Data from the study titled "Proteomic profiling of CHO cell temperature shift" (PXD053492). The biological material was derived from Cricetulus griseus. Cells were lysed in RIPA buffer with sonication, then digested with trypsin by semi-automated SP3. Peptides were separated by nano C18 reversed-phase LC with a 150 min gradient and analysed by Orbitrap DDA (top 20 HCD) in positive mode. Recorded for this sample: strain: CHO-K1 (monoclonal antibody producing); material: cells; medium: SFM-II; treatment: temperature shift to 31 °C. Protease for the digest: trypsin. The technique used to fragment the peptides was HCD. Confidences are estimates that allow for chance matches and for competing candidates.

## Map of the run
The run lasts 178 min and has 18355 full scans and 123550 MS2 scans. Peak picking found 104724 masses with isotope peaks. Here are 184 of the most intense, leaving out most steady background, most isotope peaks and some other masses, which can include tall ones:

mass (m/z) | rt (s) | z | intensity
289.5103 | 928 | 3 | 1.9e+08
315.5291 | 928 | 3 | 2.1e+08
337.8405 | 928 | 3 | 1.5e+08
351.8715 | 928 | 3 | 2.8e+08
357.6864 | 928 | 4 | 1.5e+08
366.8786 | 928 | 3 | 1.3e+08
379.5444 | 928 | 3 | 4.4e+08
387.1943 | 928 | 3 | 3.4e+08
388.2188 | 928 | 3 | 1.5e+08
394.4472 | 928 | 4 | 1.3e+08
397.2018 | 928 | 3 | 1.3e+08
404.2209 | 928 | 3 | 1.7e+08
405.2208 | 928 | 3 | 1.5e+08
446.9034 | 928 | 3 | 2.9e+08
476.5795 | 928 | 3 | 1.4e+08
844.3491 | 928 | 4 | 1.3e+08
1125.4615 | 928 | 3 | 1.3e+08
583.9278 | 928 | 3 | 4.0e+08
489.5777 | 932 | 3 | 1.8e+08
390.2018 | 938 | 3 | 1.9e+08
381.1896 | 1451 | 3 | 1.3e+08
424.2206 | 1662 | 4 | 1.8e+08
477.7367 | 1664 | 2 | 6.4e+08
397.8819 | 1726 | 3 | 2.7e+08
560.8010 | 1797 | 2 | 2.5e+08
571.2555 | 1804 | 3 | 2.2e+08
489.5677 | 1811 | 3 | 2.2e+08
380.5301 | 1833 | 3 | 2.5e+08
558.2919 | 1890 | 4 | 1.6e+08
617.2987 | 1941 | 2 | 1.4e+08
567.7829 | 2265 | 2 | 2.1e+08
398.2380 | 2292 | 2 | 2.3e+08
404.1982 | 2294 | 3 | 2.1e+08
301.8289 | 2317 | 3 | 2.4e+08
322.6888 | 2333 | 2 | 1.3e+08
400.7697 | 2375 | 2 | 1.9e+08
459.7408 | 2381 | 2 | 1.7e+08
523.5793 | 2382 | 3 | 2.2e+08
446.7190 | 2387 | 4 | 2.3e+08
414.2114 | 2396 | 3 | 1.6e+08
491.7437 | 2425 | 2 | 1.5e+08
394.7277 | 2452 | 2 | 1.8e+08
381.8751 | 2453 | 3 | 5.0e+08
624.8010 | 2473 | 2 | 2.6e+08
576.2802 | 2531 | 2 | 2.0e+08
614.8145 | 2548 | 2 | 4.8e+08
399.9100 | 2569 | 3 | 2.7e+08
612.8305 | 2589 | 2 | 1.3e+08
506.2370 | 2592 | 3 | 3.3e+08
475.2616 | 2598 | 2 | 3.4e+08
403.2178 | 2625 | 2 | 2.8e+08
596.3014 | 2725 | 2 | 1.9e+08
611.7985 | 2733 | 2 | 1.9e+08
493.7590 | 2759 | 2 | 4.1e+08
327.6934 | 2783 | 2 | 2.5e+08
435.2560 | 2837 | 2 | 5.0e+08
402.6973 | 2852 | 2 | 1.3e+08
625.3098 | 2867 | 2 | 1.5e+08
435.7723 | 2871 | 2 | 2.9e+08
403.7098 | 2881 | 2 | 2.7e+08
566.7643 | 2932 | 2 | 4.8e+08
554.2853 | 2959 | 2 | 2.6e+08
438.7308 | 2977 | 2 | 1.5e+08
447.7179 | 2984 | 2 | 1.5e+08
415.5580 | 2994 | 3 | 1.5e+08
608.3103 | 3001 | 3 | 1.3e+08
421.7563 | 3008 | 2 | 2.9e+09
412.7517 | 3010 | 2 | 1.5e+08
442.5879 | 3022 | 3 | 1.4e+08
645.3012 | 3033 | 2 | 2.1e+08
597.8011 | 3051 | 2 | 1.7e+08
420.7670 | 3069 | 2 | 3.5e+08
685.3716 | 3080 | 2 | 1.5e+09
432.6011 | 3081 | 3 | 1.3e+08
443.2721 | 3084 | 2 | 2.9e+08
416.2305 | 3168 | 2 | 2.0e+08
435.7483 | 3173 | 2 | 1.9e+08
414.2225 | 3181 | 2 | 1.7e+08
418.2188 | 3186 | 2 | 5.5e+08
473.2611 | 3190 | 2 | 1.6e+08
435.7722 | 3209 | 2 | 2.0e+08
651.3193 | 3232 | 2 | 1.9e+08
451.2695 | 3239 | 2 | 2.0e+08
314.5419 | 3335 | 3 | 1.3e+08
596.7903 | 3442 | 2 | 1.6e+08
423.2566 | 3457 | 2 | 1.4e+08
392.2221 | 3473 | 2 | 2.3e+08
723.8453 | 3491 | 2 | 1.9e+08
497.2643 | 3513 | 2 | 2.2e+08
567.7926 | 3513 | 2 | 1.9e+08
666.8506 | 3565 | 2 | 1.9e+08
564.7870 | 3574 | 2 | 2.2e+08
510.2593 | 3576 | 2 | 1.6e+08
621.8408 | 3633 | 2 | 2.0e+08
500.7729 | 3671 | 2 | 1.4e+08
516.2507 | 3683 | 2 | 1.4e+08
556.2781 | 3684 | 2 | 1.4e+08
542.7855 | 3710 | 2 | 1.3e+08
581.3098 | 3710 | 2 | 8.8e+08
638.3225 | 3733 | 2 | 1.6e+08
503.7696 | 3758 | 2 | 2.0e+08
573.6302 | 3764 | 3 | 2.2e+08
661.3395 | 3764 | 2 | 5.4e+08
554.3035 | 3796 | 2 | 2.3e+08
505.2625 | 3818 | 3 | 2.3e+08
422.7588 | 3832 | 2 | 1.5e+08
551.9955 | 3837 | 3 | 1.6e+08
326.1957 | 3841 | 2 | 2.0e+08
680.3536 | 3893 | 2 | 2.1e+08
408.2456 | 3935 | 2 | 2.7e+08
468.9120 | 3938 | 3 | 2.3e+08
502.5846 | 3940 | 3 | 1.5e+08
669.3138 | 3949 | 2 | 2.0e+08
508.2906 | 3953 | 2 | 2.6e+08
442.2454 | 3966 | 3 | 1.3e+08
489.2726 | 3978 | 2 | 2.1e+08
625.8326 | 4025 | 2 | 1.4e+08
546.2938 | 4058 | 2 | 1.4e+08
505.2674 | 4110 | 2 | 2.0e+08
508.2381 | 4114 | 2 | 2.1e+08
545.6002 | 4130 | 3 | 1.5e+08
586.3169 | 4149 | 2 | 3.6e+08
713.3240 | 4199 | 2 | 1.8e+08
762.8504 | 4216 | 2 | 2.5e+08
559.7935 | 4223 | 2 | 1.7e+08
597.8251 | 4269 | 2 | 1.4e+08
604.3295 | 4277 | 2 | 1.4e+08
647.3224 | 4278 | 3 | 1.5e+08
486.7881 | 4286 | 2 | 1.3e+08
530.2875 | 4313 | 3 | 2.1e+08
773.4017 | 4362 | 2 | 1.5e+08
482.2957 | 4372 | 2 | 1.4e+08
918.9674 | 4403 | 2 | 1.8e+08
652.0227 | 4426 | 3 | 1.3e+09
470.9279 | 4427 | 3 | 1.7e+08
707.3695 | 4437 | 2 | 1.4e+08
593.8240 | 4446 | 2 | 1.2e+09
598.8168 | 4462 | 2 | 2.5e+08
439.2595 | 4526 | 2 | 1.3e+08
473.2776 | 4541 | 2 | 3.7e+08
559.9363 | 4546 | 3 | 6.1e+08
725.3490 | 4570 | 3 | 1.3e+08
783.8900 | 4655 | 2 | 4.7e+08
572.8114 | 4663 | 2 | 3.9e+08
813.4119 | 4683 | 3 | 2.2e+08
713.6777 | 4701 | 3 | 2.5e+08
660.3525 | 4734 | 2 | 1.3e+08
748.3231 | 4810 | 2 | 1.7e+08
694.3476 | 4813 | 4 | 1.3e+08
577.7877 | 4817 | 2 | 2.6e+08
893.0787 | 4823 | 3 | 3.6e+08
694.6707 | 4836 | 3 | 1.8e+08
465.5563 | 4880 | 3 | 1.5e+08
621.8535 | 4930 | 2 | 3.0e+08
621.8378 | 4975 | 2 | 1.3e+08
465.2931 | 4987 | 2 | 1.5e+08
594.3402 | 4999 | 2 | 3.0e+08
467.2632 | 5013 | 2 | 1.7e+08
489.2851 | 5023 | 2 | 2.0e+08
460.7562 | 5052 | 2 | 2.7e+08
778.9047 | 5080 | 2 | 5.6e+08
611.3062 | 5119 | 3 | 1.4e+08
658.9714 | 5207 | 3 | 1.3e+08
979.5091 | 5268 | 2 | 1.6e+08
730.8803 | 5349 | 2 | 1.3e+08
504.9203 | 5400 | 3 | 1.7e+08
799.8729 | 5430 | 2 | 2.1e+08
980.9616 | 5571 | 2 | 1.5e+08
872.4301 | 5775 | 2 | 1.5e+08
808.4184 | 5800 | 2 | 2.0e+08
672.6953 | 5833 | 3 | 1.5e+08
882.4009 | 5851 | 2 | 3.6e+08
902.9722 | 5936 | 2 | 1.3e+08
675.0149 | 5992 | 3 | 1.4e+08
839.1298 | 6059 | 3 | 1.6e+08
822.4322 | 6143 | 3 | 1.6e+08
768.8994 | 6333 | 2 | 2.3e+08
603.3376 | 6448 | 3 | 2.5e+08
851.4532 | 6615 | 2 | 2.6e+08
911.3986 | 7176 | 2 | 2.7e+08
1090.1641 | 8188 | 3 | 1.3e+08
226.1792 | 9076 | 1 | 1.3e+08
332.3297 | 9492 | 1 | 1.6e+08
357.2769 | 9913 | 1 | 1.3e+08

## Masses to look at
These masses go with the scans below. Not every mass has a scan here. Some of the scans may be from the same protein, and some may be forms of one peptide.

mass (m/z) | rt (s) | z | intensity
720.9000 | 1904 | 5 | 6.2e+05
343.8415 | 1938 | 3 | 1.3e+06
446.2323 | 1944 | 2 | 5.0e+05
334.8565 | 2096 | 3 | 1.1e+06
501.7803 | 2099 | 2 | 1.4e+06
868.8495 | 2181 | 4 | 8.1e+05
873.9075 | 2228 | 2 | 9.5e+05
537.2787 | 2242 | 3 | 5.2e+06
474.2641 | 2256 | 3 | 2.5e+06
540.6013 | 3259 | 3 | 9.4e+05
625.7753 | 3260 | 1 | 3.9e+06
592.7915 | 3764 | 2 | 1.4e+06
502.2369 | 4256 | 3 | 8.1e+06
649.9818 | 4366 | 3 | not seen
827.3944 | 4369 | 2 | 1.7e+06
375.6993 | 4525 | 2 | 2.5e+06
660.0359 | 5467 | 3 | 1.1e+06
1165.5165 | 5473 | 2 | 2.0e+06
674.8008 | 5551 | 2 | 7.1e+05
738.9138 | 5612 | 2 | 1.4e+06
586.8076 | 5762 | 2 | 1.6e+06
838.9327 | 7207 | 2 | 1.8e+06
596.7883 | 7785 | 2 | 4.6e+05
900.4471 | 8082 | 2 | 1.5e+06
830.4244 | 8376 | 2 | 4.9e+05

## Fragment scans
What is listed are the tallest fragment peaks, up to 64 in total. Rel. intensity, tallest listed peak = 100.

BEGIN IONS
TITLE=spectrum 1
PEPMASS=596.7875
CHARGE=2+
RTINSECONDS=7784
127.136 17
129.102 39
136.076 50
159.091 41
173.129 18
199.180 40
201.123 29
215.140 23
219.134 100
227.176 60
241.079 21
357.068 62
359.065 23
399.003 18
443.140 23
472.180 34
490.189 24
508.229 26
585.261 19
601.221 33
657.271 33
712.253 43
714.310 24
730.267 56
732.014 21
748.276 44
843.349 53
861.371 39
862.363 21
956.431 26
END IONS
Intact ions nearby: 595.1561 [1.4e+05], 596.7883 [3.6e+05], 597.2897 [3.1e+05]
Best hit: EESDWTILLS - very likely
Protein: Branched-chain-amino-acid aminotransferase (Bcat1, A0A8C2M2P4)
Peak labels: 159.091 is immonium W, 199.180 is int(IL-CO), 201.123 is y2-H2O, 215.140 is int(TI), 219.134 is y2, 227.176 is int(IL), 241.079 is b2-H2O, 443.140 is b4-H2O, 730.267 is b6-H2O, 748.276 is b6, 843.349 is b7-H2O, 861.371 is b7, 956.431 is b8-H2O

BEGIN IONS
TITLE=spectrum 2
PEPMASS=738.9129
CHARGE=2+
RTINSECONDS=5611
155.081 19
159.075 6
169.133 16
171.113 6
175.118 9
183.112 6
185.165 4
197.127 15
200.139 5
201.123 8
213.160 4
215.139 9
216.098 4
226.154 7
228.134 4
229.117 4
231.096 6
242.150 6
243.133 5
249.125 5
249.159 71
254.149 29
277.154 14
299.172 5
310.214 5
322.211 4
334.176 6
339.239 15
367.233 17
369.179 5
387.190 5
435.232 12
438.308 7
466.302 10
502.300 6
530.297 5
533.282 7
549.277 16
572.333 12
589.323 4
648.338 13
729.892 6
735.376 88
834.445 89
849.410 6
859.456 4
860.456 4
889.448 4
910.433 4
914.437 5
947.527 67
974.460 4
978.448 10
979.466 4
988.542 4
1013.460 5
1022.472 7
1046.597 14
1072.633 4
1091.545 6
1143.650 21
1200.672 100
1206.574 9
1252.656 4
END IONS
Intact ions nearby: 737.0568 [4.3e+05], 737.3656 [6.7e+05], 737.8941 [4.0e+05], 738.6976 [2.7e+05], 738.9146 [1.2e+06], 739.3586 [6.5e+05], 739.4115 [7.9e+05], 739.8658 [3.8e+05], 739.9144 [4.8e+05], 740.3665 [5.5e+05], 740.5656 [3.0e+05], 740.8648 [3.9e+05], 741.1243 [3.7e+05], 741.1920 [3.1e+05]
Best hit: YIGPVLVSVNPYR - near certain
Protein: Unconventional myosin-Ic (Myo1c, A0A8C2M4C8)
Peak labels: 155.081 is int(GP), 169.133 is int(PV-CO), 171.113 is int(IG), 175.118 is y1, 185.165 is int(VL-CO), 197.127 is int(PV), 213.160 is int(VL), 249.159 is a2, 254.149 is int(GPV), 277.154 is b2, 310.214 is int(PVL), 334.176 is b3, 367.233 is int(IGPV), 435.232 is y3, 502.300 is a5, 530.297 is b5, 549.277 is y4, 572.333 is y10²⁺, 735.376 is y6, 834.445 is y7, 947.527 is y8, 1046.597 is y9, 1143.650 is y10, 1200.672 is y11

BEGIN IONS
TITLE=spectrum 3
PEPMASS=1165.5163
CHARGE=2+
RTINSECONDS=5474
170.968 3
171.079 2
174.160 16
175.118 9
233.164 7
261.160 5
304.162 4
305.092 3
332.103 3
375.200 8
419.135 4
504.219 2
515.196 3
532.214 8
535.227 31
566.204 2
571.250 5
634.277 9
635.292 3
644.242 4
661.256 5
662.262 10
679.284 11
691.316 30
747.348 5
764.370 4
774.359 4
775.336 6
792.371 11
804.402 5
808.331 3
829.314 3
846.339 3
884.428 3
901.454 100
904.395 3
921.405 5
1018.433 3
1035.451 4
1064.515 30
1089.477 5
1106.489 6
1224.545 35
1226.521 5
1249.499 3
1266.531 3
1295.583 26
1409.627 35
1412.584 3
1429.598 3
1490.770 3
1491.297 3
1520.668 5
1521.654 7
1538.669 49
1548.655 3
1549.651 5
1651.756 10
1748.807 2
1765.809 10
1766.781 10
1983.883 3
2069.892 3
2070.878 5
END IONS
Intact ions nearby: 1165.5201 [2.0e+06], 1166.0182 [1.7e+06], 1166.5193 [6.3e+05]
Best hit: IFSGC[Carbamidomethyl]NIENAC[Carbamidomethyl]YPLGVC[Carbamidomethyl]AER - near certain
Protein: Cytidine deaminase (Cda, A0A9J7FAZ8)
Peak labels: 175.118 is y1, 233.164 is a2, 261.160 is b2, 304.162 is y2, 305.092 is int(SGC[Carbamidomethyl]), 332.103 is int(GC[Carbamidomethyl]N), 375.200 is y3, 419.135 is int(SGC[Carbamidomethyl]N), 535.227 is y4, 662.262 is b6-NH3, 679.284 is b6, 691.316 is y6, 764.370 is a7, 774.359 is b7-H2O, 775.336 is b7-NH3, 792.371 is b7, 804.402 is y7, 884.428 is y8-NH3, 901.454 is y8, 904.395 is b8-NH3, 921.405 is b8, 1018.433 is b9-NH3, 1035.451 is b9, 1064.515 is y9, 1089.477 is b10-NH3, 1106.489 is b10, 1224.545 is y10, 1249.499 is b11-NH3, 1266.531 is b11, 1295.583 is y11, 1409.627 is y12, 1429.598 is b12, 1520.668 is y13-H2O, 1521.654 is y13-NH3, 1538.669 is y13, 1651.756 is y14, 1765.809 is y15, 2069.892 is y18, 2070.878 is y18 isotope

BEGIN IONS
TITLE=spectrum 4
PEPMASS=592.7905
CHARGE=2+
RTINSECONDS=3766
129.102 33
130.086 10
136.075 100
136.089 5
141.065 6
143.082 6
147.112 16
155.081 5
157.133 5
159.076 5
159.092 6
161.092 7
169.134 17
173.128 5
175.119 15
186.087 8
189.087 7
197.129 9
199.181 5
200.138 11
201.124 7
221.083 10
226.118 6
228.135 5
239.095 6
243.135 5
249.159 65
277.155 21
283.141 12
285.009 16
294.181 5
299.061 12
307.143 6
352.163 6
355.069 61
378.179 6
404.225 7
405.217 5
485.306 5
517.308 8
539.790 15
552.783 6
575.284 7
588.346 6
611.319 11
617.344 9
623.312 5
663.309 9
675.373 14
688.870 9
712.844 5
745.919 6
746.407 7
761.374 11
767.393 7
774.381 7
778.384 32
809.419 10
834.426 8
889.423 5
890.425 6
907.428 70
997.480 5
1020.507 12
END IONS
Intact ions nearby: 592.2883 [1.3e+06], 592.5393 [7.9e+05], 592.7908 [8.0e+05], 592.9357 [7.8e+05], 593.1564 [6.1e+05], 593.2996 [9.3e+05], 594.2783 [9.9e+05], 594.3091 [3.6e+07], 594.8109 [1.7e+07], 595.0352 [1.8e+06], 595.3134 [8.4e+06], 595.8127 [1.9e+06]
Best hit: not identified

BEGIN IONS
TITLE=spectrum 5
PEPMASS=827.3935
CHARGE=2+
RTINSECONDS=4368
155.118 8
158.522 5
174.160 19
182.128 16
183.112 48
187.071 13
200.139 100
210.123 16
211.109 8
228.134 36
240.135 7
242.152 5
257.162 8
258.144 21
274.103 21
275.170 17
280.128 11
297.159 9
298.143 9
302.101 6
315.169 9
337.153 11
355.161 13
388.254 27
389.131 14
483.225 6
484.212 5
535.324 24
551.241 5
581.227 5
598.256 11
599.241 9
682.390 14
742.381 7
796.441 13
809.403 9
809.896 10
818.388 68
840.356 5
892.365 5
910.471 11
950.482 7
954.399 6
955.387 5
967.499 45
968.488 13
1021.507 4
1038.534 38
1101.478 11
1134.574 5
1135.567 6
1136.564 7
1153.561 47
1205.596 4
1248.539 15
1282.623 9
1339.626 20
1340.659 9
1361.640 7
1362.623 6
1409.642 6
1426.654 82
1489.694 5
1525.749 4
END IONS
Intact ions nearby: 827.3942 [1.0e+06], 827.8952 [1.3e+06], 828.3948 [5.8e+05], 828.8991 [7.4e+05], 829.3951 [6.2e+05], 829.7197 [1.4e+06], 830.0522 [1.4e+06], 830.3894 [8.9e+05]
Best hit: QVSGEDAGNNFFLQK - near certain
Protein: NEDD8-activating enzyme E1 regulatory subunit (Nae1, A0A9J7FJL3)
Peak labels: 187.071 is int(GE), 200.139 is a2, 210.123 is b2-H2O, 211.109 is b2-NH3, 228.134 is b2, 257.162 is y2-H2O, 258.144 is y2-NH3, 274.103 is int(SGE), 275.170 is y2, 297.159 is b3-H2O, 298.143 is b3-NH3, 315.169 is b3, 355.161 is b4-NH3, 388.254 is y3, 389.131 is int(SGED), 483.225 is b5-H2O, 535.324 is y4, 682.390 is y5, 796.441 is y6, 818.388 is p-H2O²⁺, 840.356 is b9-H2O, 910.471 is y7, 954.399 is b10-H2O, 967.499 is y8, 1021.507 is y9-NH3, 1038.534 is y9, 1153.561 is y10, 1248.539 is b12-H2O, 1339.626 is y12, 1409.642 is y13-NH3, 1426.654 is y13

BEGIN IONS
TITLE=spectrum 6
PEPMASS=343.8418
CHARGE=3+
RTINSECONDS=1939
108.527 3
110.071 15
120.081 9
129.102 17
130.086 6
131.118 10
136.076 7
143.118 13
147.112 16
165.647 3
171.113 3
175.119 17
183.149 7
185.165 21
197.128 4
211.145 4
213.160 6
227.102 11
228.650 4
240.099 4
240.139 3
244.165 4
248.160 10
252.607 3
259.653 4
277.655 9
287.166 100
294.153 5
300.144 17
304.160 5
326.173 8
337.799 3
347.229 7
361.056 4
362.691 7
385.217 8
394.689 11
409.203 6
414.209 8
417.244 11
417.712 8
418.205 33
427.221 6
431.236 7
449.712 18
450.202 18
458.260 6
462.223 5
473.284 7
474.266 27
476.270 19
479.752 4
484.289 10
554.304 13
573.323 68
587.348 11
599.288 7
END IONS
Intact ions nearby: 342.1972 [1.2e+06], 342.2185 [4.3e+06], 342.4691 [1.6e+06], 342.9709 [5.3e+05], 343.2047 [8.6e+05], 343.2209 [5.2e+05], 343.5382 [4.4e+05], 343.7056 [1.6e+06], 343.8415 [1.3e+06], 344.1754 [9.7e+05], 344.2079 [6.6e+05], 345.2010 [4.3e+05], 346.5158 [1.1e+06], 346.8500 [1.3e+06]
Best hit: LQSM[Oxidation]HLER - near certain
Protein: tRNA (cytosine(34)-C(5))-methyltransferase (Nsun2, A0A8C2LF44)
Peak labels: 110.071 is immonium H, 175.119 is y1, 277.655 is y4²⁺, 304.160 is y2, 362.691 is y6-CH4SO²⁺, 394.689 is y6²⁺, 417.244 is y3, 449.712 is y7-H2O²⁺, 450.202 is y7-NH3²⁺, 554.304 is y4

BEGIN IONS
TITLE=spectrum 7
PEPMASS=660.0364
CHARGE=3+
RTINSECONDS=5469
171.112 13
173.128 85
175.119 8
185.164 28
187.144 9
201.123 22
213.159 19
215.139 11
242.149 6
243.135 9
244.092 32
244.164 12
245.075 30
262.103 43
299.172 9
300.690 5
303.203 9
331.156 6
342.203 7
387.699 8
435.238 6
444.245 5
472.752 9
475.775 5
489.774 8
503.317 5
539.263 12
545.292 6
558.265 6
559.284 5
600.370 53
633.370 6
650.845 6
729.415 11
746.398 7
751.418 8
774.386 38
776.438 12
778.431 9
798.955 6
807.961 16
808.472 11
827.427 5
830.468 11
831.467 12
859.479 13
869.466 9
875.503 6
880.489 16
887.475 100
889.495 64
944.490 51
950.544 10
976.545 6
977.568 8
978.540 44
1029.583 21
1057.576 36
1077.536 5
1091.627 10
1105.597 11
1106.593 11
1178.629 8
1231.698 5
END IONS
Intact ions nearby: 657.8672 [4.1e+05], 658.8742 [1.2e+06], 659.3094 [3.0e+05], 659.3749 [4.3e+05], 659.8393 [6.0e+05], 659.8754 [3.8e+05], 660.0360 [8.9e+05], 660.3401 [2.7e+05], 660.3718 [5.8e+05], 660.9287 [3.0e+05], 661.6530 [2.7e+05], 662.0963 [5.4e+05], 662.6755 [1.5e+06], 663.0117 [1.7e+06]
Best hit: SLYIRPTFIGTEPSLGVK - near certain
Protein: Branched-chain-amino-acid aminotransferase (Bcat1, A0A8C2M2P4)
Peak labels: 171.112 is int(IG), 173.128 is a2, 201.123 is b2, 300.690 is y6²⁺, 303.203 is y3, 435.238 is y9-H2O²⁺, 444.245 is y9²⁺, 489.774 is b8²⁺, 503.317 is y5, 600.370 is y6, 633.370 is b5, 729.415 is y7, 751.418 is y14²⁺, 798.955 is y15-H2O²⁺, 807.961 is y15²⁺, 830.468 is y8, 831.467 is b7, 869.466 is y9-H2O, 880.489 is y16-H2O²⁺, 887.475 is y9, 889.495 is y16²⁺, 950.544 is a8, 978.540 is b8, 1091.627 is b9, 1231.698 is b11-H2O

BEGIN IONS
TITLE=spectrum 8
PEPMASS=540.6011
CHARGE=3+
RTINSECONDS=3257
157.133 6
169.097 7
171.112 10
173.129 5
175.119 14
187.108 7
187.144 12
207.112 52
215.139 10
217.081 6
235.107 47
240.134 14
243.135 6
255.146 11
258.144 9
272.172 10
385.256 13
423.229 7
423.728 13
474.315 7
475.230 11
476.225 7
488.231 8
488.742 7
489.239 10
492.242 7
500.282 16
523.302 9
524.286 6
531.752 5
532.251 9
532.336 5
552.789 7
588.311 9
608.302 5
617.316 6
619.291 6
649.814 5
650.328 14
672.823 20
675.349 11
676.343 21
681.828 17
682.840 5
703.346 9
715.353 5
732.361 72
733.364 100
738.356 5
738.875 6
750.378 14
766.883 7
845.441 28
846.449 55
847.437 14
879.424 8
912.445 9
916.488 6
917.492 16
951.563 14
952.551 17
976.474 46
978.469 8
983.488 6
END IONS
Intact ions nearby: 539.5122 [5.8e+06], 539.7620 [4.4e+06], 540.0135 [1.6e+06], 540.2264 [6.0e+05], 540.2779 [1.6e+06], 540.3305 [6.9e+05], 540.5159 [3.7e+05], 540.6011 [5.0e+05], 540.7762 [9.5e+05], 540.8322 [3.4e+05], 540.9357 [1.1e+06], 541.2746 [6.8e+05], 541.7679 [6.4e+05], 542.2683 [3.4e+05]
Best hit: SGLEEKPESYDIPR - near certain
Protein: Cytochrome c oxidase assembly protein 15 (LOC100751499, G3IBW2)
Peak labels: 171.112 is int(GL), 175.119 is y1, 215.139 is int(LE-CO), 217.081 is int(ES), 240.134 is b3-H2O, 243.135 is int(LE), 255.146 is y2-NH3, 258.144 is b3, 272.172 is y2, 385.256 is y3, 488.742 is y8²⁺, 500.282 is y4, 552.789 is y9²⁺, 608.302 is y10-H2O²⁺, 617.316 is y10²⁺, 672.823 is y11-H2O²⁺, 681.828 is y11²⁺, 732.361 is y6-H2O, 750.378 is y6, 766.883 is y13²⁺, 879.424 is y7, 976.474 is y8

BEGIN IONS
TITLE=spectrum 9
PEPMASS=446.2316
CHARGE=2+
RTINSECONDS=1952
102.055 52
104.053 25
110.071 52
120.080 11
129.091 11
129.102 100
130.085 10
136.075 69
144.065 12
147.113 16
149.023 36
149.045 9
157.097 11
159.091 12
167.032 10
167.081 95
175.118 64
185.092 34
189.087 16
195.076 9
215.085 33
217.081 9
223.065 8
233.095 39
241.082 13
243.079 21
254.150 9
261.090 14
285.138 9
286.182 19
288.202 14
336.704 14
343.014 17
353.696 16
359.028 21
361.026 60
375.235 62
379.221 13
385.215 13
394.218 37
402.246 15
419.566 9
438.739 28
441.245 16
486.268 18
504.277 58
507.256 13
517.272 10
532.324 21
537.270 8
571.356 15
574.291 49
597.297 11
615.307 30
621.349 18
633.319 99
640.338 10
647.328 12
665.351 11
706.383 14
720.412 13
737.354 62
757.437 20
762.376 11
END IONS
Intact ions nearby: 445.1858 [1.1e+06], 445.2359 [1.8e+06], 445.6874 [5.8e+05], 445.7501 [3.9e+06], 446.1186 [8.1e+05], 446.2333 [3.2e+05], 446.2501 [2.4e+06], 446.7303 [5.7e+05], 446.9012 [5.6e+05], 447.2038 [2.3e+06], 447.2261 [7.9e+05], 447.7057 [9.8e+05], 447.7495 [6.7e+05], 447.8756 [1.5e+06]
Best hit: none found

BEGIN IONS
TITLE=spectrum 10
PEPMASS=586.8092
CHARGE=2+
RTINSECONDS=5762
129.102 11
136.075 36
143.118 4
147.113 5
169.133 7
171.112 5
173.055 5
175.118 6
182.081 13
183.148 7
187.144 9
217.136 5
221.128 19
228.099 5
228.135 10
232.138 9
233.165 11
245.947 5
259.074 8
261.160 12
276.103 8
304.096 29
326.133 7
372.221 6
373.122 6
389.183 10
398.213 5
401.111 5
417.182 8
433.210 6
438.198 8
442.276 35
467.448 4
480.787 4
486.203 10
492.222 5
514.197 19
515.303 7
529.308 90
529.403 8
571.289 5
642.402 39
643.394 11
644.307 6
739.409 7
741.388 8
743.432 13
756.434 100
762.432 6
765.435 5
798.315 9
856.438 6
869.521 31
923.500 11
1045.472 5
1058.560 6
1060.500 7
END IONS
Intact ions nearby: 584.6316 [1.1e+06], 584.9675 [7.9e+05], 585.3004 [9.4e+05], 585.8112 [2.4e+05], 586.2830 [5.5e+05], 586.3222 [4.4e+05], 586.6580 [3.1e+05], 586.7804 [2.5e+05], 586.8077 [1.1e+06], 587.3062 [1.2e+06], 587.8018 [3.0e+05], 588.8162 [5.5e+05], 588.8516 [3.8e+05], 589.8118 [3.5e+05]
Best hit: N[Deamidated]GMLNISPIGR - very likely
Protein: Phosphomannomutase (Pmm1, A0A8C2QML2)
Peak labels: 143.118 is int(IG-CO), 171.112 is int(IG), 173.055 is b2, 175.118 is y1, 228.135 is int(LN), 232.138 is y2, 276.103 is a3, 304.096 is b3, 389.183 is a4, 417.182 is b4, 442.276 is y4, 514.197 is b5-NH3, 529.308 is y5, 642.402 is y6, 644.307 is b6, 739.409 is y7-NH3, 756.434 is y7, 869.521 is y8

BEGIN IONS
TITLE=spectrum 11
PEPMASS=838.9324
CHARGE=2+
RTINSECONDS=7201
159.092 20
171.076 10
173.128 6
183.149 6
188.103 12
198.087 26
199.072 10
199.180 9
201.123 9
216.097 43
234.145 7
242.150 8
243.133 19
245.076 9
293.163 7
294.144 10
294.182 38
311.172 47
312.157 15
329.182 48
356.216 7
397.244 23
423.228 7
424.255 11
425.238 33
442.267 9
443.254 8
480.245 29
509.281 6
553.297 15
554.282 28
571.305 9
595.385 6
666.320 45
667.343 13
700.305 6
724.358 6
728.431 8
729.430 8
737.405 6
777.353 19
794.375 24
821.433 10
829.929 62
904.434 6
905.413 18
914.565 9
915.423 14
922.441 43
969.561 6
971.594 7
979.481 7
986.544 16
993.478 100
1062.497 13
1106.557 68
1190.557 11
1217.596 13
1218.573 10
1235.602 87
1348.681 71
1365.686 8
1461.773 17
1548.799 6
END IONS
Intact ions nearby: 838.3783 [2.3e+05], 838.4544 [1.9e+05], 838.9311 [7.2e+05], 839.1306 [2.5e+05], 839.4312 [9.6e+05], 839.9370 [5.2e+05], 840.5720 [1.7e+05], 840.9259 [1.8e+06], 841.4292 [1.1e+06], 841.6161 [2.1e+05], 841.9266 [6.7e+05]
Best hit: QSIIELAQQWGEFK - near certain
Protein: Branched-chain-amino-acid aminotransferase (Bcat1, A0A8C2M2P4)
Peak labels: 159.092 is immonium W, 173.128 is int(SI-CO), 188.103 is a2, 198.087 is b2-H2O, 199.072 is b2-NH3, 201.123 is int(SI), 216.097 is b2, 243.133 is int(IE), 294.182 is y2, 311.172 is b3-H2O, 312.157 is b3-NH3, 329.182 is b3, 356.216 is int(IIE), 423.228 is y3, 424.255 is b4-H2O, 425.238 is b4-NH3, 442.267 is b4, 480.245 is y4, 553.297 is b5-H2O, 554.282 is b5-NH3, 571.305 is b5, 666.320 is y5, 737.405 is b7-H2O, 777.353 is y6-NH3, 794.375 is y6, 829.929 is p-H2O²⁺, 904.434 is y7-H2O, 905.413 is y7-NH3, 922.441 is y7, 993.478 is y8, 1106.557 is y9, 1217.596 is y10-H2O, 1218.573 is y10-NH3, 1235.602 is y10, 1348.681 is y11, 1365.686 is b12-H2O, 1461.773 is y12, 1548.799 is y13

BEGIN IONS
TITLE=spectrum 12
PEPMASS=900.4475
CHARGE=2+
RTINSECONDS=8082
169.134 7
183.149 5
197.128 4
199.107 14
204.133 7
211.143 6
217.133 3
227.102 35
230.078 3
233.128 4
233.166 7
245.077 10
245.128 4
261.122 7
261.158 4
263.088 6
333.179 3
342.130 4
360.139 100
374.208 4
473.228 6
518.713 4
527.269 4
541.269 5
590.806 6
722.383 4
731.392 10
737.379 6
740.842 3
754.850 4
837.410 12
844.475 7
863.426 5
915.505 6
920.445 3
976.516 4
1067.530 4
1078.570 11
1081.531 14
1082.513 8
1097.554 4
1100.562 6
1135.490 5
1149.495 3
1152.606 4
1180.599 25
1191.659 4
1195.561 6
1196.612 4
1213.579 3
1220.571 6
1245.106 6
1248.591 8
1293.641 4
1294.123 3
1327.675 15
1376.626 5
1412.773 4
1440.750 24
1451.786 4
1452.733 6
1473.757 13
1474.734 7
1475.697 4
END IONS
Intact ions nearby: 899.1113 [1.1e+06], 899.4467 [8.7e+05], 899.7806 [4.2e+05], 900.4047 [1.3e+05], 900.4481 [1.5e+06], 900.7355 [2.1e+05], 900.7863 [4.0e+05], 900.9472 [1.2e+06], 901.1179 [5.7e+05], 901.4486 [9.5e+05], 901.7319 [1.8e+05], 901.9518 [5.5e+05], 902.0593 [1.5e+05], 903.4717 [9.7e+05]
Best hit: LFGFKEDPFVFIPED - near certain
Protein: tRNA (cytosine(34)-C(5))-methyltransferase (Nsun2, A0A8C2LF44)
Peak labels: 183.149 is int(IP-CO), 199.107 is int(PE-CO), 211.143 is int(IP), 217.133 is int(PF-CO), 227.102 is int(PE), 233.166 is a2, 245.077 is y2-H2O, 245.128 is int(PF), 261.158 is b2, 263.088 is y2, 342.130 is y3-H2O, 360.139 is y3, 473.228 is y4, 541.269 is b9²⁺, 590.806 is b10²⁺, 722.383 is b6, 837.410 is b7, 1081.531 is b9, 1152.606 is a10, 1180.599 is b10, 1327.675 is b11, 1440.750 is b12

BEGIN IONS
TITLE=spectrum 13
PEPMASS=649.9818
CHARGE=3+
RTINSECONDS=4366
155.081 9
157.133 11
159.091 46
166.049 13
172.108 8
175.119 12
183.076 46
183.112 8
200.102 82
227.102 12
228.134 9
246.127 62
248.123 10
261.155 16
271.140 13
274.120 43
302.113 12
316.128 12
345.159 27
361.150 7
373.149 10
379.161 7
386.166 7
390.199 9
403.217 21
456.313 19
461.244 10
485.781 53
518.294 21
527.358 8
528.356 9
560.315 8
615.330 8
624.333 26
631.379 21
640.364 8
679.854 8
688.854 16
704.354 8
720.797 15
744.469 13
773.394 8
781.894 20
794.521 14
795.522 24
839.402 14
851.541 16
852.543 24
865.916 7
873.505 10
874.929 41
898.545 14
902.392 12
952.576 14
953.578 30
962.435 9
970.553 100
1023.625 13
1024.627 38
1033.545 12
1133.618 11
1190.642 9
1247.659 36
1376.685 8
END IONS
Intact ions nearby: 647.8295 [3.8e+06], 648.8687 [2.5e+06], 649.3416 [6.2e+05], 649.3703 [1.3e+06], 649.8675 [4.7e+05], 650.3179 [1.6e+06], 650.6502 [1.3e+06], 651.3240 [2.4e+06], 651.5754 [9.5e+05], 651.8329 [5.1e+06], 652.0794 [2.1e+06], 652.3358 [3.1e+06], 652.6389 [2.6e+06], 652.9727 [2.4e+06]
Best hit: AQADWEGGYPEIIKENK - near certain
Protein: tRNA (cytosine(34)-C(5))-methyltransferase (Nsun2, A0A8C2LF44)
Peak labels: 159.091 is immonium W, 172.108 is a2, 183.076 is b2-NH3, 200.102 is b2, 227.102 is int(PE), 261.155 is y2, 271.140 is b3, 274.120 is int(DW-CO), 302.113 is int(DW), 316.128 is int(WE), 373.149 is int(ADW), 386.166 is b4, 390.199 is y3, 485.781 is y8²⁺, 518.294 is y4, 615.330 is y11-H2O²⁺, 624.333 is y11²⁺, 631.379 is y5, 679.854 is y12-H2O²⁺, 688.854 is y12²⁺, 744.469 is y6, 773.394 is y13-NH3²⁺, 781.894 is y13²⁺, 839.402 is y14²⁺, 865.916 is y15-H2O²⁺, 873.505 is y7, 874.929 is y15²⁺, 970.553 is y8, 1133.618 is y9, 1190.642 is y10, 1247.659 is y11, 1376.685 is y12

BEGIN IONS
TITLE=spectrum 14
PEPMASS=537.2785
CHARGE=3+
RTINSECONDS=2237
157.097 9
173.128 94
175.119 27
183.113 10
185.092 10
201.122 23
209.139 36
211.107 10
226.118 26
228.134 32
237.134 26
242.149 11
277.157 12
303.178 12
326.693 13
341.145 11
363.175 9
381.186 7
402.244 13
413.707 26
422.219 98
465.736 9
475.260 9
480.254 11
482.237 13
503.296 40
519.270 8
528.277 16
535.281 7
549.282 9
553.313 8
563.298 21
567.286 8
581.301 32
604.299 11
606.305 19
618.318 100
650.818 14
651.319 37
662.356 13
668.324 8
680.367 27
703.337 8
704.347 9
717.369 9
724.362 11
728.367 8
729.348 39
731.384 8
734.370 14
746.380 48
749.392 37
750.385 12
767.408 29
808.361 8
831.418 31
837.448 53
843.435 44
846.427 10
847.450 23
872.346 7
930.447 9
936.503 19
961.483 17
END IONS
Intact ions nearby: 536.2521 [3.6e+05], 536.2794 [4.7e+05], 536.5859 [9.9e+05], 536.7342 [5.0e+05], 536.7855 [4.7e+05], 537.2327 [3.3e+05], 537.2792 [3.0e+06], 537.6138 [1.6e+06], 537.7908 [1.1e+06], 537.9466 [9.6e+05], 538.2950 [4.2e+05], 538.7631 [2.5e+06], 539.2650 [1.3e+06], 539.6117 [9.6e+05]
Best hit: TVGHSVVSPQDTVQR - near certain
Protein: Phosphomannomutase (Pmm1, A0A8C2QML2)
Peak labels: 157.097 is int(VG), 173.128 is a2, 175.119 is y1, 183.113 is b2-H2O, 185.092 is int(SP), 201.122 is b2, 226.118 is int(PQ), 228.134 is int(VQ), 303.178 is y2, 341.145 is int(PQD), 381.186 is int(VGHS), 402.244 is y3, 413.707 is y7-NH3²⁺, 422.219 is y7²⁺, 465.736 is y8²⁺, 482.237 is b5, 503.296 is y4, 563.298 is b6-H2O, 581.301 is b6, 618.318 is y5, 662.356 is b7-H2O, 668.324 is y12-NH3²⁺, 680.367 is b7, 728.367 is y6-H2O, 729.348 is y6-NH3, 746.380 is y6, 749.392 is b8-H2O, 767.408 is b8, 843.435 is y7, 930.447 is y8

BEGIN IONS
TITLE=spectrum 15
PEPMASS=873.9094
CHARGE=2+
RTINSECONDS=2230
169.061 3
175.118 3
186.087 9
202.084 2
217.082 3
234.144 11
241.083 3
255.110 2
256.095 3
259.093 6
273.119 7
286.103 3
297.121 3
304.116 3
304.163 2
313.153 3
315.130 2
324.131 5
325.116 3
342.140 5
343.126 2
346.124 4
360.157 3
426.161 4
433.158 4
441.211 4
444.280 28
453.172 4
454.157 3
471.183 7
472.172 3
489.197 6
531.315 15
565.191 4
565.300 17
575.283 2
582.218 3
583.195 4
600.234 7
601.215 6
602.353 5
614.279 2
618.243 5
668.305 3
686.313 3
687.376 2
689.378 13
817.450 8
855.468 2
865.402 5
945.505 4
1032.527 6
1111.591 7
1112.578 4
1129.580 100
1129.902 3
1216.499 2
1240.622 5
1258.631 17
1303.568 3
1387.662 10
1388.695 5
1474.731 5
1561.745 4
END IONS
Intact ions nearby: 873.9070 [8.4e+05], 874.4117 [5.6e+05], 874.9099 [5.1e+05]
Best hit: ANSSEEPSQQSASPLSK - near certain
Protein: PDZ and LIM domain 5 (Pdlim5, A0A8C2N3Z8)
Peak labels: 169.061 is b2-NH3, 186.087 is b2, 202.084 is int(NS), 217.082 is int(SE), 234.144 is y2, 241.083 is int(EE-H2O), 255.110 is b3-H2O, 256.095 is b3-NH3, 259.093 is int(EE), 273.119 is b3, 286.103 is int(SSE-H2O), 304.116 is int(SSE), 313.153 is int(PSQ), 342.140 is b4-H2O, 343.126 is b4-NH3, 346.124 is int(SEE), 360.157 is b4, 433.158 is int(SSEE), 441.211 is int(PSQQ), 444.280 is y4, 471.183 is b5-H2O, 472.172 is b5-NH3, 489.197 is b5, 531.315 is y5, 565.300 is y11²⁺, 600.234 is b6-H2O, 601.215 is b6-NH3, 602.353 is y6, 618.243 is b6, 689.378 is y7, 817.450 is y8, 865.402 is p-NH3²⁺, 945.505 is y9, 1032.527 is y10, 1111.591 is y11-H2O, 1112.578 is y11-NH3, 1129.580 is y11, 1216.499 is b12, 1240.622 is y12-H2O, 1258.631 is y12, 1387.662 is y13, 1474.731 is y14, 1561.745 is y15

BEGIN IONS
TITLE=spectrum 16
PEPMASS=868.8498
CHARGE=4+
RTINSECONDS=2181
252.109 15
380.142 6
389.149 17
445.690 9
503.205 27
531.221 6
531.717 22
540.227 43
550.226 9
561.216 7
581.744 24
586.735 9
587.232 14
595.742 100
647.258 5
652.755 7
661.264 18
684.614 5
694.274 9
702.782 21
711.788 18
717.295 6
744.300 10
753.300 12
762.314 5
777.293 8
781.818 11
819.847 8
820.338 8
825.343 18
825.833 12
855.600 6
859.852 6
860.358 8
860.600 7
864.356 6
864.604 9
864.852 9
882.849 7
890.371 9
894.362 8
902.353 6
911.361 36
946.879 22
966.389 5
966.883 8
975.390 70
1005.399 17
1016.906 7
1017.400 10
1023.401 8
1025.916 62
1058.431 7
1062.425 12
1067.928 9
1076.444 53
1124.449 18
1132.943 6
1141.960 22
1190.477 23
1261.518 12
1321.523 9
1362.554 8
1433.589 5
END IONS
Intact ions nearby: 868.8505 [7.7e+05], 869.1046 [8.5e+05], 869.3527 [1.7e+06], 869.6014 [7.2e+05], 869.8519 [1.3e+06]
Best hit: NHGDHSELDGQMTTGAGDSEATHTENTEC[Carbamidomethyl]NEK - near certain
Protein: tRNA (cytosine(34)-C(5))-methyltransferase (Nsun2, A0A8C2LF44)
Peak labels: 252.109 is b2, 380.142 is b7-H2O²⁺, 389.149 is b7²⁺, 445.690 is b8²⁺, 503.205 is b9²⁺, 531.717 is b10²⁺, 550.226 is y4, 561.216 is b5, 586.735 is b11-H2O²⁺, 587.232 is b11-NH3²⁺, 595.742 is b11²⁺, 652.755 is b12-NH3²⁺, 661.264 is b12²⁺, 702.782 is b13-H2O²⁺, 711.788 is b13²⁺, 717.295 is y12²⁺, 753.300 is b14-H2O²⁺, 762.314 is b14²⁺, 777.293 is b7, 781.818 is y13²⁺, 825.343 is y14²⁺, 860.358 is b25³⁺, 864.356 is p-H2O⁴⁺, 864.604 is p-NH3⁴⁺, 864.852 is p-NH3⁴⁺ isotope, 882.849 is y15²⁺, 890.371 is b8, 894.362 is y7, 902.353 is y16-H2O²⁺, 911.361 is y16²⁺, 946.879 is y17²⁺, 966.389 is y18-H2O²⁺, 966.883 is y18-NH3²⁺, 975.390 is y18²⁺, 1005.399 is b9, 1016.906 is y19-H2O²⁺, 1017.400 is y19-NH3²⁺, 1023.401 is y8, 1025.916 is y19²⁺, 1062.425 is b10, 1067.928 is y20-NH3²⁺, 1076.444 is y20²⁺, 1124.449 is y9, 1132.943 is y21-H2O²⁺, 1141.960 is y21²⁺, 1190.477 is b11, 1261.518 is y10, 1321.523 is b12, 1362.554 is y11, 1433.589 is y12

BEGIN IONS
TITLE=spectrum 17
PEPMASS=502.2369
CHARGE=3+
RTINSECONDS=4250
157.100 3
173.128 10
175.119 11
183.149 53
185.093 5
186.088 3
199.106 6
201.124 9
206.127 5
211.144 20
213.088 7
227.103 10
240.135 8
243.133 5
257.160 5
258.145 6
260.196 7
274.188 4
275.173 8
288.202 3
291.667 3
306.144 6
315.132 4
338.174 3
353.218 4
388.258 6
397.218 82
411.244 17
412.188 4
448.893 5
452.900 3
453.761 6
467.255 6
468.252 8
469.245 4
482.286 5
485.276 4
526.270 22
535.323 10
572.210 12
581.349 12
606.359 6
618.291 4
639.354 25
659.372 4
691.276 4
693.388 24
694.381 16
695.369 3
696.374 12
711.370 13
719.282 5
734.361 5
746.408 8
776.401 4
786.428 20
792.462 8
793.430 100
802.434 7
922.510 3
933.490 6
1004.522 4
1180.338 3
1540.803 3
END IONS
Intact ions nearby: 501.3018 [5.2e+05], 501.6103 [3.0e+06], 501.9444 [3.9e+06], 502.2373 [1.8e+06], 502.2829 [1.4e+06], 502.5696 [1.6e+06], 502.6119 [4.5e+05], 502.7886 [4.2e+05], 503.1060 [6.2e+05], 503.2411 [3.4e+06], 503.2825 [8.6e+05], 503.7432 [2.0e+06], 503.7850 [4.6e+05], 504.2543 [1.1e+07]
Best hit: C[Carbamidomethyl]PENAFFLDHVR - near certain
Protein: Unconventional myosin-Ic (Myo1c, A0A8C2M4C8)
Peak labels: 175.119 is y1, 206.127 is y3²⁺, 257.160 is y2-NH3, 274.188 is y2, 315.132 is int(ENA), 411.244 is y3, 448.893 is y11³⁺, 467.255 is y7²⁺, 526.270 is y4, 572.210 is b5, 639.354 is y5, 719.282 is b6, 786.428 is y6, 933.490 is y7, 1004.522 is y8
Further peaks fit a co-eluting peptide: QKIDPEVSAFLQK [z=3] - 275.173 is y2, 535.323 is y4, 606.359 is y5, 693.388 is y6, 711.370 is b6, 792.462 is y7

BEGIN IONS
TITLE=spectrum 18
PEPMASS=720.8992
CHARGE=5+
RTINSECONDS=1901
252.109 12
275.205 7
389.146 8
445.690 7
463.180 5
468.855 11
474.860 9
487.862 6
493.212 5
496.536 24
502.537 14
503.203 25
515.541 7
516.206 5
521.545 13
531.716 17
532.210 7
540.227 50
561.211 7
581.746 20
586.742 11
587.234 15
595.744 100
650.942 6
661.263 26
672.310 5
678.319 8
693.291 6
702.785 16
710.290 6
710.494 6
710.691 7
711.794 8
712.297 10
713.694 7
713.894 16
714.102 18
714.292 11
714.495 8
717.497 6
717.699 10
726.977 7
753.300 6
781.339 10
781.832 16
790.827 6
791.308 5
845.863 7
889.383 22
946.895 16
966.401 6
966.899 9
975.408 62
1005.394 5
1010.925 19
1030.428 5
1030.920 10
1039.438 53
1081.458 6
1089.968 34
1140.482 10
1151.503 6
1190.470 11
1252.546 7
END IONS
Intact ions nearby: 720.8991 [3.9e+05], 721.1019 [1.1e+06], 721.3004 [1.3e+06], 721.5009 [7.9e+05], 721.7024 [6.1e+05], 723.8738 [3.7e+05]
Compared with scan 16, this peptide measures about 128.09 Da heavier. Shared peaks include that scan's b8²⁺, b9, b9²⁺, b10²⁺, b11, b11²⁺, b12²⁺ and b13²⁺. Moved by the same mass, divided by the ion's charge: scan 16's y4 to 678.319 (y5 here), y8 to 1151.503 (y9 here), y9 to 1252.546 (y10 here), y12²⁺ to 781.339 (y13²⁺ here), y13²⁺ to 845.863 (y14²⁺ here).
Best hit: NHGDHSELDGQMTTGAGDSEATHTENTEC[Carbamidomethyl]NEKK - near certain
Protein: tRNA (cytosine(34)-C(5))-methyltransferase (Nsun2, A0A8C2LF44)
Peak labels: 252.109 is b2, 275.205 is y2, 389.146 is b7²⁺, 445.690 is b8²⁺, 474.860 is b13³⁺, 503.203 is b9²⁺, 531.716 is b10²⁺, 561.211 is b5, 586.742 is b11-H2O²⁺, 587.234 is b11-NH3²⁺, 595.744 is b11²⁺, 661.263 is b12²⁺, 678.319 is y5, 693.291 is y19³⁺, 702.785 is b13-H2O²⁺, 711.794 is b13²⁺, 712.297 is b13²⁺ isotope, 717.497 is p-NH3⁵⁺, 717.699 is p-NH3⁵⁺ isotope, 726.977 is y20³⁺, 753.300 is b14-H2O²⁺, 781.339 is y13²⁺, 781.832 is b15-H2O²⁺, 790.827 is b15²⁺, 845.863 is y14²⁺, 889.383 is y15²⁺, 946.895 is y16²⁺, 966.401 is y17-H2O²⁺, 966.899 is y17-NH3²⁺, 975.408 is y17²⁺, 1005.394 is b9, 1010.925 is y18²⁺, 1030.428 is y19-H2O²⁺, 1030.920 is y19-NH3²⁺, 1039.438 is y19²⁺, 1081.458 is y20-NH3²⁺, 1089.968 is y20²⁺, 1140.482 is y21²⁺, 1151.503 is y9, 1190.470 is b11, 1252.546 is y10

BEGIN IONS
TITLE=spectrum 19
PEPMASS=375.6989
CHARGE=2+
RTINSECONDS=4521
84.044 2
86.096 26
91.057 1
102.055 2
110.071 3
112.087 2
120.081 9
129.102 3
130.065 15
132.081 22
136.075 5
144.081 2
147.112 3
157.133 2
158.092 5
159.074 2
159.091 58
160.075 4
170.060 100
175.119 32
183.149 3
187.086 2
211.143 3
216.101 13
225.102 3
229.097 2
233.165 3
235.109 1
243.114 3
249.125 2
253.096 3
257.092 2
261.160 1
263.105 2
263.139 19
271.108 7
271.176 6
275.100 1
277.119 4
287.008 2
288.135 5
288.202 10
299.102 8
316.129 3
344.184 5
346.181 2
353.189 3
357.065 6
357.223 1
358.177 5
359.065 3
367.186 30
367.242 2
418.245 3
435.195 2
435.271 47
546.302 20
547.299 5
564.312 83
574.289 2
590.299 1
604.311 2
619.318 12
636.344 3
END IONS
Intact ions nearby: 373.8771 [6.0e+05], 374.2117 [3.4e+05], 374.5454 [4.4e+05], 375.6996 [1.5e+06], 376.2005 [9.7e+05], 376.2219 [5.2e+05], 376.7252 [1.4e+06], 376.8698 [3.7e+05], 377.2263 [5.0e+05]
Best hit: not identified

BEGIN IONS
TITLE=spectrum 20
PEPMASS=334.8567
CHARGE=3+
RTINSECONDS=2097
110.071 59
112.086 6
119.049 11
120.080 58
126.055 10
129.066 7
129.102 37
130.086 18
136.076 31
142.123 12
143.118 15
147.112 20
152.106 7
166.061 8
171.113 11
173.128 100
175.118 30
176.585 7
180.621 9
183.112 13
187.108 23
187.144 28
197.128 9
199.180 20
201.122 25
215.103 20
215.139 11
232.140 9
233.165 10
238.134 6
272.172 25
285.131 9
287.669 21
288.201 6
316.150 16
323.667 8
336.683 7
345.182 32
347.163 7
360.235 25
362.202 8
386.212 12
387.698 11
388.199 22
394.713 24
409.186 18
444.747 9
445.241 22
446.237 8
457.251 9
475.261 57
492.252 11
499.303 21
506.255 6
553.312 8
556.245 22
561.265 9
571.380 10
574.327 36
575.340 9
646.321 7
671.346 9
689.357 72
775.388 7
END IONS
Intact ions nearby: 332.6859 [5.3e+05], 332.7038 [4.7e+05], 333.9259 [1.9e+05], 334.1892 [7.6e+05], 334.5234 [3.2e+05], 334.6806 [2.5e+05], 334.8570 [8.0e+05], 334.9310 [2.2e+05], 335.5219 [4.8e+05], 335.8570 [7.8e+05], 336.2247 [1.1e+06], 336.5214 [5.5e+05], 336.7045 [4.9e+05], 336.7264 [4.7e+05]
Best hit: LTVDVN[Deamidated]GRK - near certain
Protein: tRNA (cytosine(34)-C(5))-methyltransferase (Nsun2, A0A8C2LF44)
Peak labels: 112.086 is immonium R-NH3, 129.102 is y1-H2O, 130.086 is y1-NH3, 147.112 is y1, 180.621 is y3²⁺, 187.144 is a2, 197.128 is b2-H2O, 215.139 is b2, 238.134 is y4²⁺, 287.669 is y5²⁺, 316.150 is int(TVD), 345.182 is y6²⁺, 360.235 is y3, 394.713 is y7²⁺, 445.241 is y8²⁺, 457.251 is y4-H2O, 475.261 is y4, 574.327 is y5, 671.346 is y6-H2O, 689.357 is y6

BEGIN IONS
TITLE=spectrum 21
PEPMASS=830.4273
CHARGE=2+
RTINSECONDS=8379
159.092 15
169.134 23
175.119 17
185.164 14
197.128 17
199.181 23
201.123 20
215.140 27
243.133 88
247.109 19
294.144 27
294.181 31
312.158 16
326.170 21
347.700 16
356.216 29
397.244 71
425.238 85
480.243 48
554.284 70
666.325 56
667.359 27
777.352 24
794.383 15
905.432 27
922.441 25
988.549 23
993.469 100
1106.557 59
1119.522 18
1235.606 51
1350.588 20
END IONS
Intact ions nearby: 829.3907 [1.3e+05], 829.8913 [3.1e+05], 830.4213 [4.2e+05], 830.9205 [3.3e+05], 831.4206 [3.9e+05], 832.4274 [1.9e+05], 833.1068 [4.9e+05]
Compared with scan 11, the neutral mass is about 17.01 Da lighter. Shared peaks include scan 11's y2, y4, y5, y6, y7, y8, y9 and y10. Moved by the same mass: that scan's b5 to 554.284.
Best hit: [Gln->pyro-Glu]-QSIIELAQQWGEFK - very likely
Protein: Branched-chain-amino-acid aminotransferase (Bcat1, A0A8C2M2P4)
Peak labels: 159.092 is immonium W, 201.123 is int(SI), 215.140 is int(IE-CO), 243.133 is int(IE), 294.144 is b3-H2O, 294.181 is y2, 312.158 is b3, 356.216 is int(IIE), 397.244 is a4, 425.238 is b4, 480.243 is y4, 554.284 is b5, 666.325 is y5, 667.359 is b6, 777.352 is y6-NH3, 794.383 is y6, 922.441 is y7, 993.469 is y8, 1106.557 is y9, 1235.606 is y10

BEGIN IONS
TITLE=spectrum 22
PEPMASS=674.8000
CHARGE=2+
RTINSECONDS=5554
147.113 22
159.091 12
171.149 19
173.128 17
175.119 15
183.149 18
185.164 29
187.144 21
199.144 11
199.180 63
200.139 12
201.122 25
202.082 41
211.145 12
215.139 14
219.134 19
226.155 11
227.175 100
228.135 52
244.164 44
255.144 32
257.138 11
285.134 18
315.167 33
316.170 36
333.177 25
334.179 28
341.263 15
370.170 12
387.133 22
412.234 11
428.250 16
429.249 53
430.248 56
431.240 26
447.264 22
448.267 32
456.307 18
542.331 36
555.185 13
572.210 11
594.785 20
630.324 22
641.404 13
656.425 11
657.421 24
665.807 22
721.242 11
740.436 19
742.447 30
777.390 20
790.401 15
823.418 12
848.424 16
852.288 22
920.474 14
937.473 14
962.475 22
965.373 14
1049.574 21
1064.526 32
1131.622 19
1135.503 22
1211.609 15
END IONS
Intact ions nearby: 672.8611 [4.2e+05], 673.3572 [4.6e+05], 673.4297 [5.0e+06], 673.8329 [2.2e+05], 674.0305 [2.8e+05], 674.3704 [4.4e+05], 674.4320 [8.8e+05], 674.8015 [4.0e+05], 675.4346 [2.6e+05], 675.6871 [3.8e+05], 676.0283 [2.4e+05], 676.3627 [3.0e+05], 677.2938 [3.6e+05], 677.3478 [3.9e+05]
Against scan 17, this peptide measures about 156.10 Da lighter. Recurring here: scan 17's b5. Moved by the same mass: scan 17's y3 to 255.144 (y2 here), y4 to 370.170 (y3 here), y6 to 630.324 (y5 here), y7 to 777.390 (y6 here), y8 to 848.424 (y7 here).
Best hit: C[Carbamidomethyl]PENAFFLDHV - very likely
Protein: Unconventional myosin-Ic (Myo1c, A0A8C2M4C8)
Peak labels: 255.144 is y2, 370.170 is y3, 387.133 is b3, 555.185 is b5-NH3, 572.210 is b5, 594.785 is y10²⁺, 630.324 is y5, 777.390 is y6, 848.424 is y7, 962.475 is y8

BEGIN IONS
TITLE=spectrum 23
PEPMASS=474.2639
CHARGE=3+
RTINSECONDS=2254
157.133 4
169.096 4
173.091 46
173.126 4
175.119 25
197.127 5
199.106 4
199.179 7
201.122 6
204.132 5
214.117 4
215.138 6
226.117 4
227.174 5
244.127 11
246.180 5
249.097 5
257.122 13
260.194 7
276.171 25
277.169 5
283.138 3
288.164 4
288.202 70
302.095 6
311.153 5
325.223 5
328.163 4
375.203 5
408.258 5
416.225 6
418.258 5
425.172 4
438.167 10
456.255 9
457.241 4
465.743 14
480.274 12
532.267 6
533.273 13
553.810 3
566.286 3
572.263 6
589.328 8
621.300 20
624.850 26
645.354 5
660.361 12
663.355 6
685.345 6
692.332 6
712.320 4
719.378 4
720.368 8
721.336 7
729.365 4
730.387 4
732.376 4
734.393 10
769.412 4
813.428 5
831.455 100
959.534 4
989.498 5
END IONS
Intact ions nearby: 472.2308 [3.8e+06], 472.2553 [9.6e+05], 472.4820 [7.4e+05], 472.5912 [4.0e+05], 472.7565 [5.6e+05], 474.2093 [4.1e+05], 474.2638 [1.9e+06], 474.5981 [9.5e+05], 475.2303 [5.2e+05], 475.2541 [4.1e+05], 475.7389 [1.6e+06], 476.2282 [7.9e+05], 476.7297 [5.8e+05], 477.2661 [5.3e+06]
Best hit: TAAAFKPAGSTSAIK - near certain
Protein: PDZ and LIM domain 5 (Pdlim5, A0A8C2N3Z8)
Peak labels: 169.096 is int(PA), 173.091 is b2, 201.122 is y4-NH3²⁺, 214.117 is int(AAA), 226.117 is b3-H2O, 244.127 is b3, 260.194 is y2, 416.225 is y9²⁺, 418.258 is y4, 480.274 is y10²⁺, 553.810 is y11²⁺, 589.328 is y12²⁺, 624.850 is y13²⁺, 645.354 is y7-H2O, 660.361 is y14²⁺, 663.355 is y7, 734.393 is y8, 813.428 is y9-H2O, 831.455 is y9, 959.534 is y10

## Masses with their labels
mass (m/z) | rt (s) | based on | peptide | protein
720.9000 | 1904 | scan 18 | NHGDHSELDGQMTTGAGDSEATHTENTEC[Carbamidomethyl]NEKK | Nsun2
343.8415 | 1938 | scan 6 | LQSM[Oxidation]HLER | Nsun2
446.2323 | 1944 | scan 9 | unknown | -
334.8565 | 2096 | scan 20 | LTVDVN[Deamidated]GRK | Nsun2
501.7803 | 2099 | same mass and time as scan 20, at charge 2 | LTVDVN[Deamidated]GRK | Nsun2
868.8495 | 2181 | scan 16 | NHGDHSELDGQMTTGAGDSEATHTENTEC[Carbamidomethyl]NEK | Nsun2
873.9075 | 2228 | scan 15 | ANSSEEPSQQSASPLSK | Pdlim5
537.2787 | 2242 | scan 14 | TVGHSVVSPQDTVQR | Pmm1
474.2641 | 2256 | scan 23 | TAAAFKPAGSTSAIK | Pdlim5
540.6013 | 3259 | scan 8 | SGLEEKPESYDIPR | Cytochrome c oxidase assembly protein 15 (G3IBW2)
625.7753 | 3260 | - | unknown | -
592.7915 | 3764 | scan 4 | unknown | -
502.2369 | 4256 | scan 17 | C[Carbamidomethyl]PENAFFLDHVR | Myo1c
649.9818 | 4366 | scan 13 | AQADWEGGYPEIIKENK | Nsun2
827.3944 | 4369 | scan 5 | QVSGEDAGNNFFLQK | Nae1
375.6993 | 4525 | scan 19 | unknown | -
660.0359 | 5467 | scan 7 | SLYIRPTFIGTEPSLGVK | Bcat1
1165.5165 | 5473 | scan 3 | IFSGC[Carbamidomethyl]NIENAC[Carbamidomethyl]YPLGVC[Carbamidomethyl]AER | Cda
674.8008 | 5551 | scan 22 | C[Carbamidomethyl]PENAFFLDHV | Myo1c
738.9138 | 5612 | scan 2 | YIGPVLVSVNPYR | Myo1c
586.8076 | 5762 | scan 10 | N[Deamidated]GMLNISPIGR | Pmm1
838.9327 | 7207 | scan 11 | QSIIELAQQWGEFK | Bcat1
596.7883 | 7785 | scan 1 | EESDWTILLS | Bcat1
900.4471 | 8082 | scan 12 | LFGFKEDPFVFIPED | Nsun2
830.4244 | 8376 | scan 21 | [Gln->pyro-Glu]-QSIIELAQQWGEFK | Bcat1

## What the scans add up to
- Scans 1, 7, 11 and 21: 3 peptides of Branched-chain-amino-acid aminotransferase (Bcat1, A0A8C2M2P4). These scans cover residues 219-236, 352-365 and 437-446 of its 446 residues.
- Scans 2, 17 and 22: 3 peptides of Unconventional myosin-Ic (Myo1c, A0A8C2M4C8). These scans cover residues 79-91 and 802-813 of its 1063 residues.
- Scans 6, 12, 13, 16, 18 and 20: 6 peptides of tRNA (cytosine(34)-C(5))-methyltransferase (Nsun2, A0A8C2LF44). These scans cover residues 28-44, 247-255, 399-406, 462-494 and 508-522 of its 754 residues.
- Scans 10 and 14: 2 peptides of Phosphomannomutase (Pmm1, A0A8C2QML2). These scans cover residues 133-143 and 235-249 of its 262 residues.
- Scans 15 and 23: 2 peptides of PDZ and LIM domain 5 (Pdlim5, A0A8C2N3Z8). These scans cover residues 306-322 and 341-355 of its 592 residues.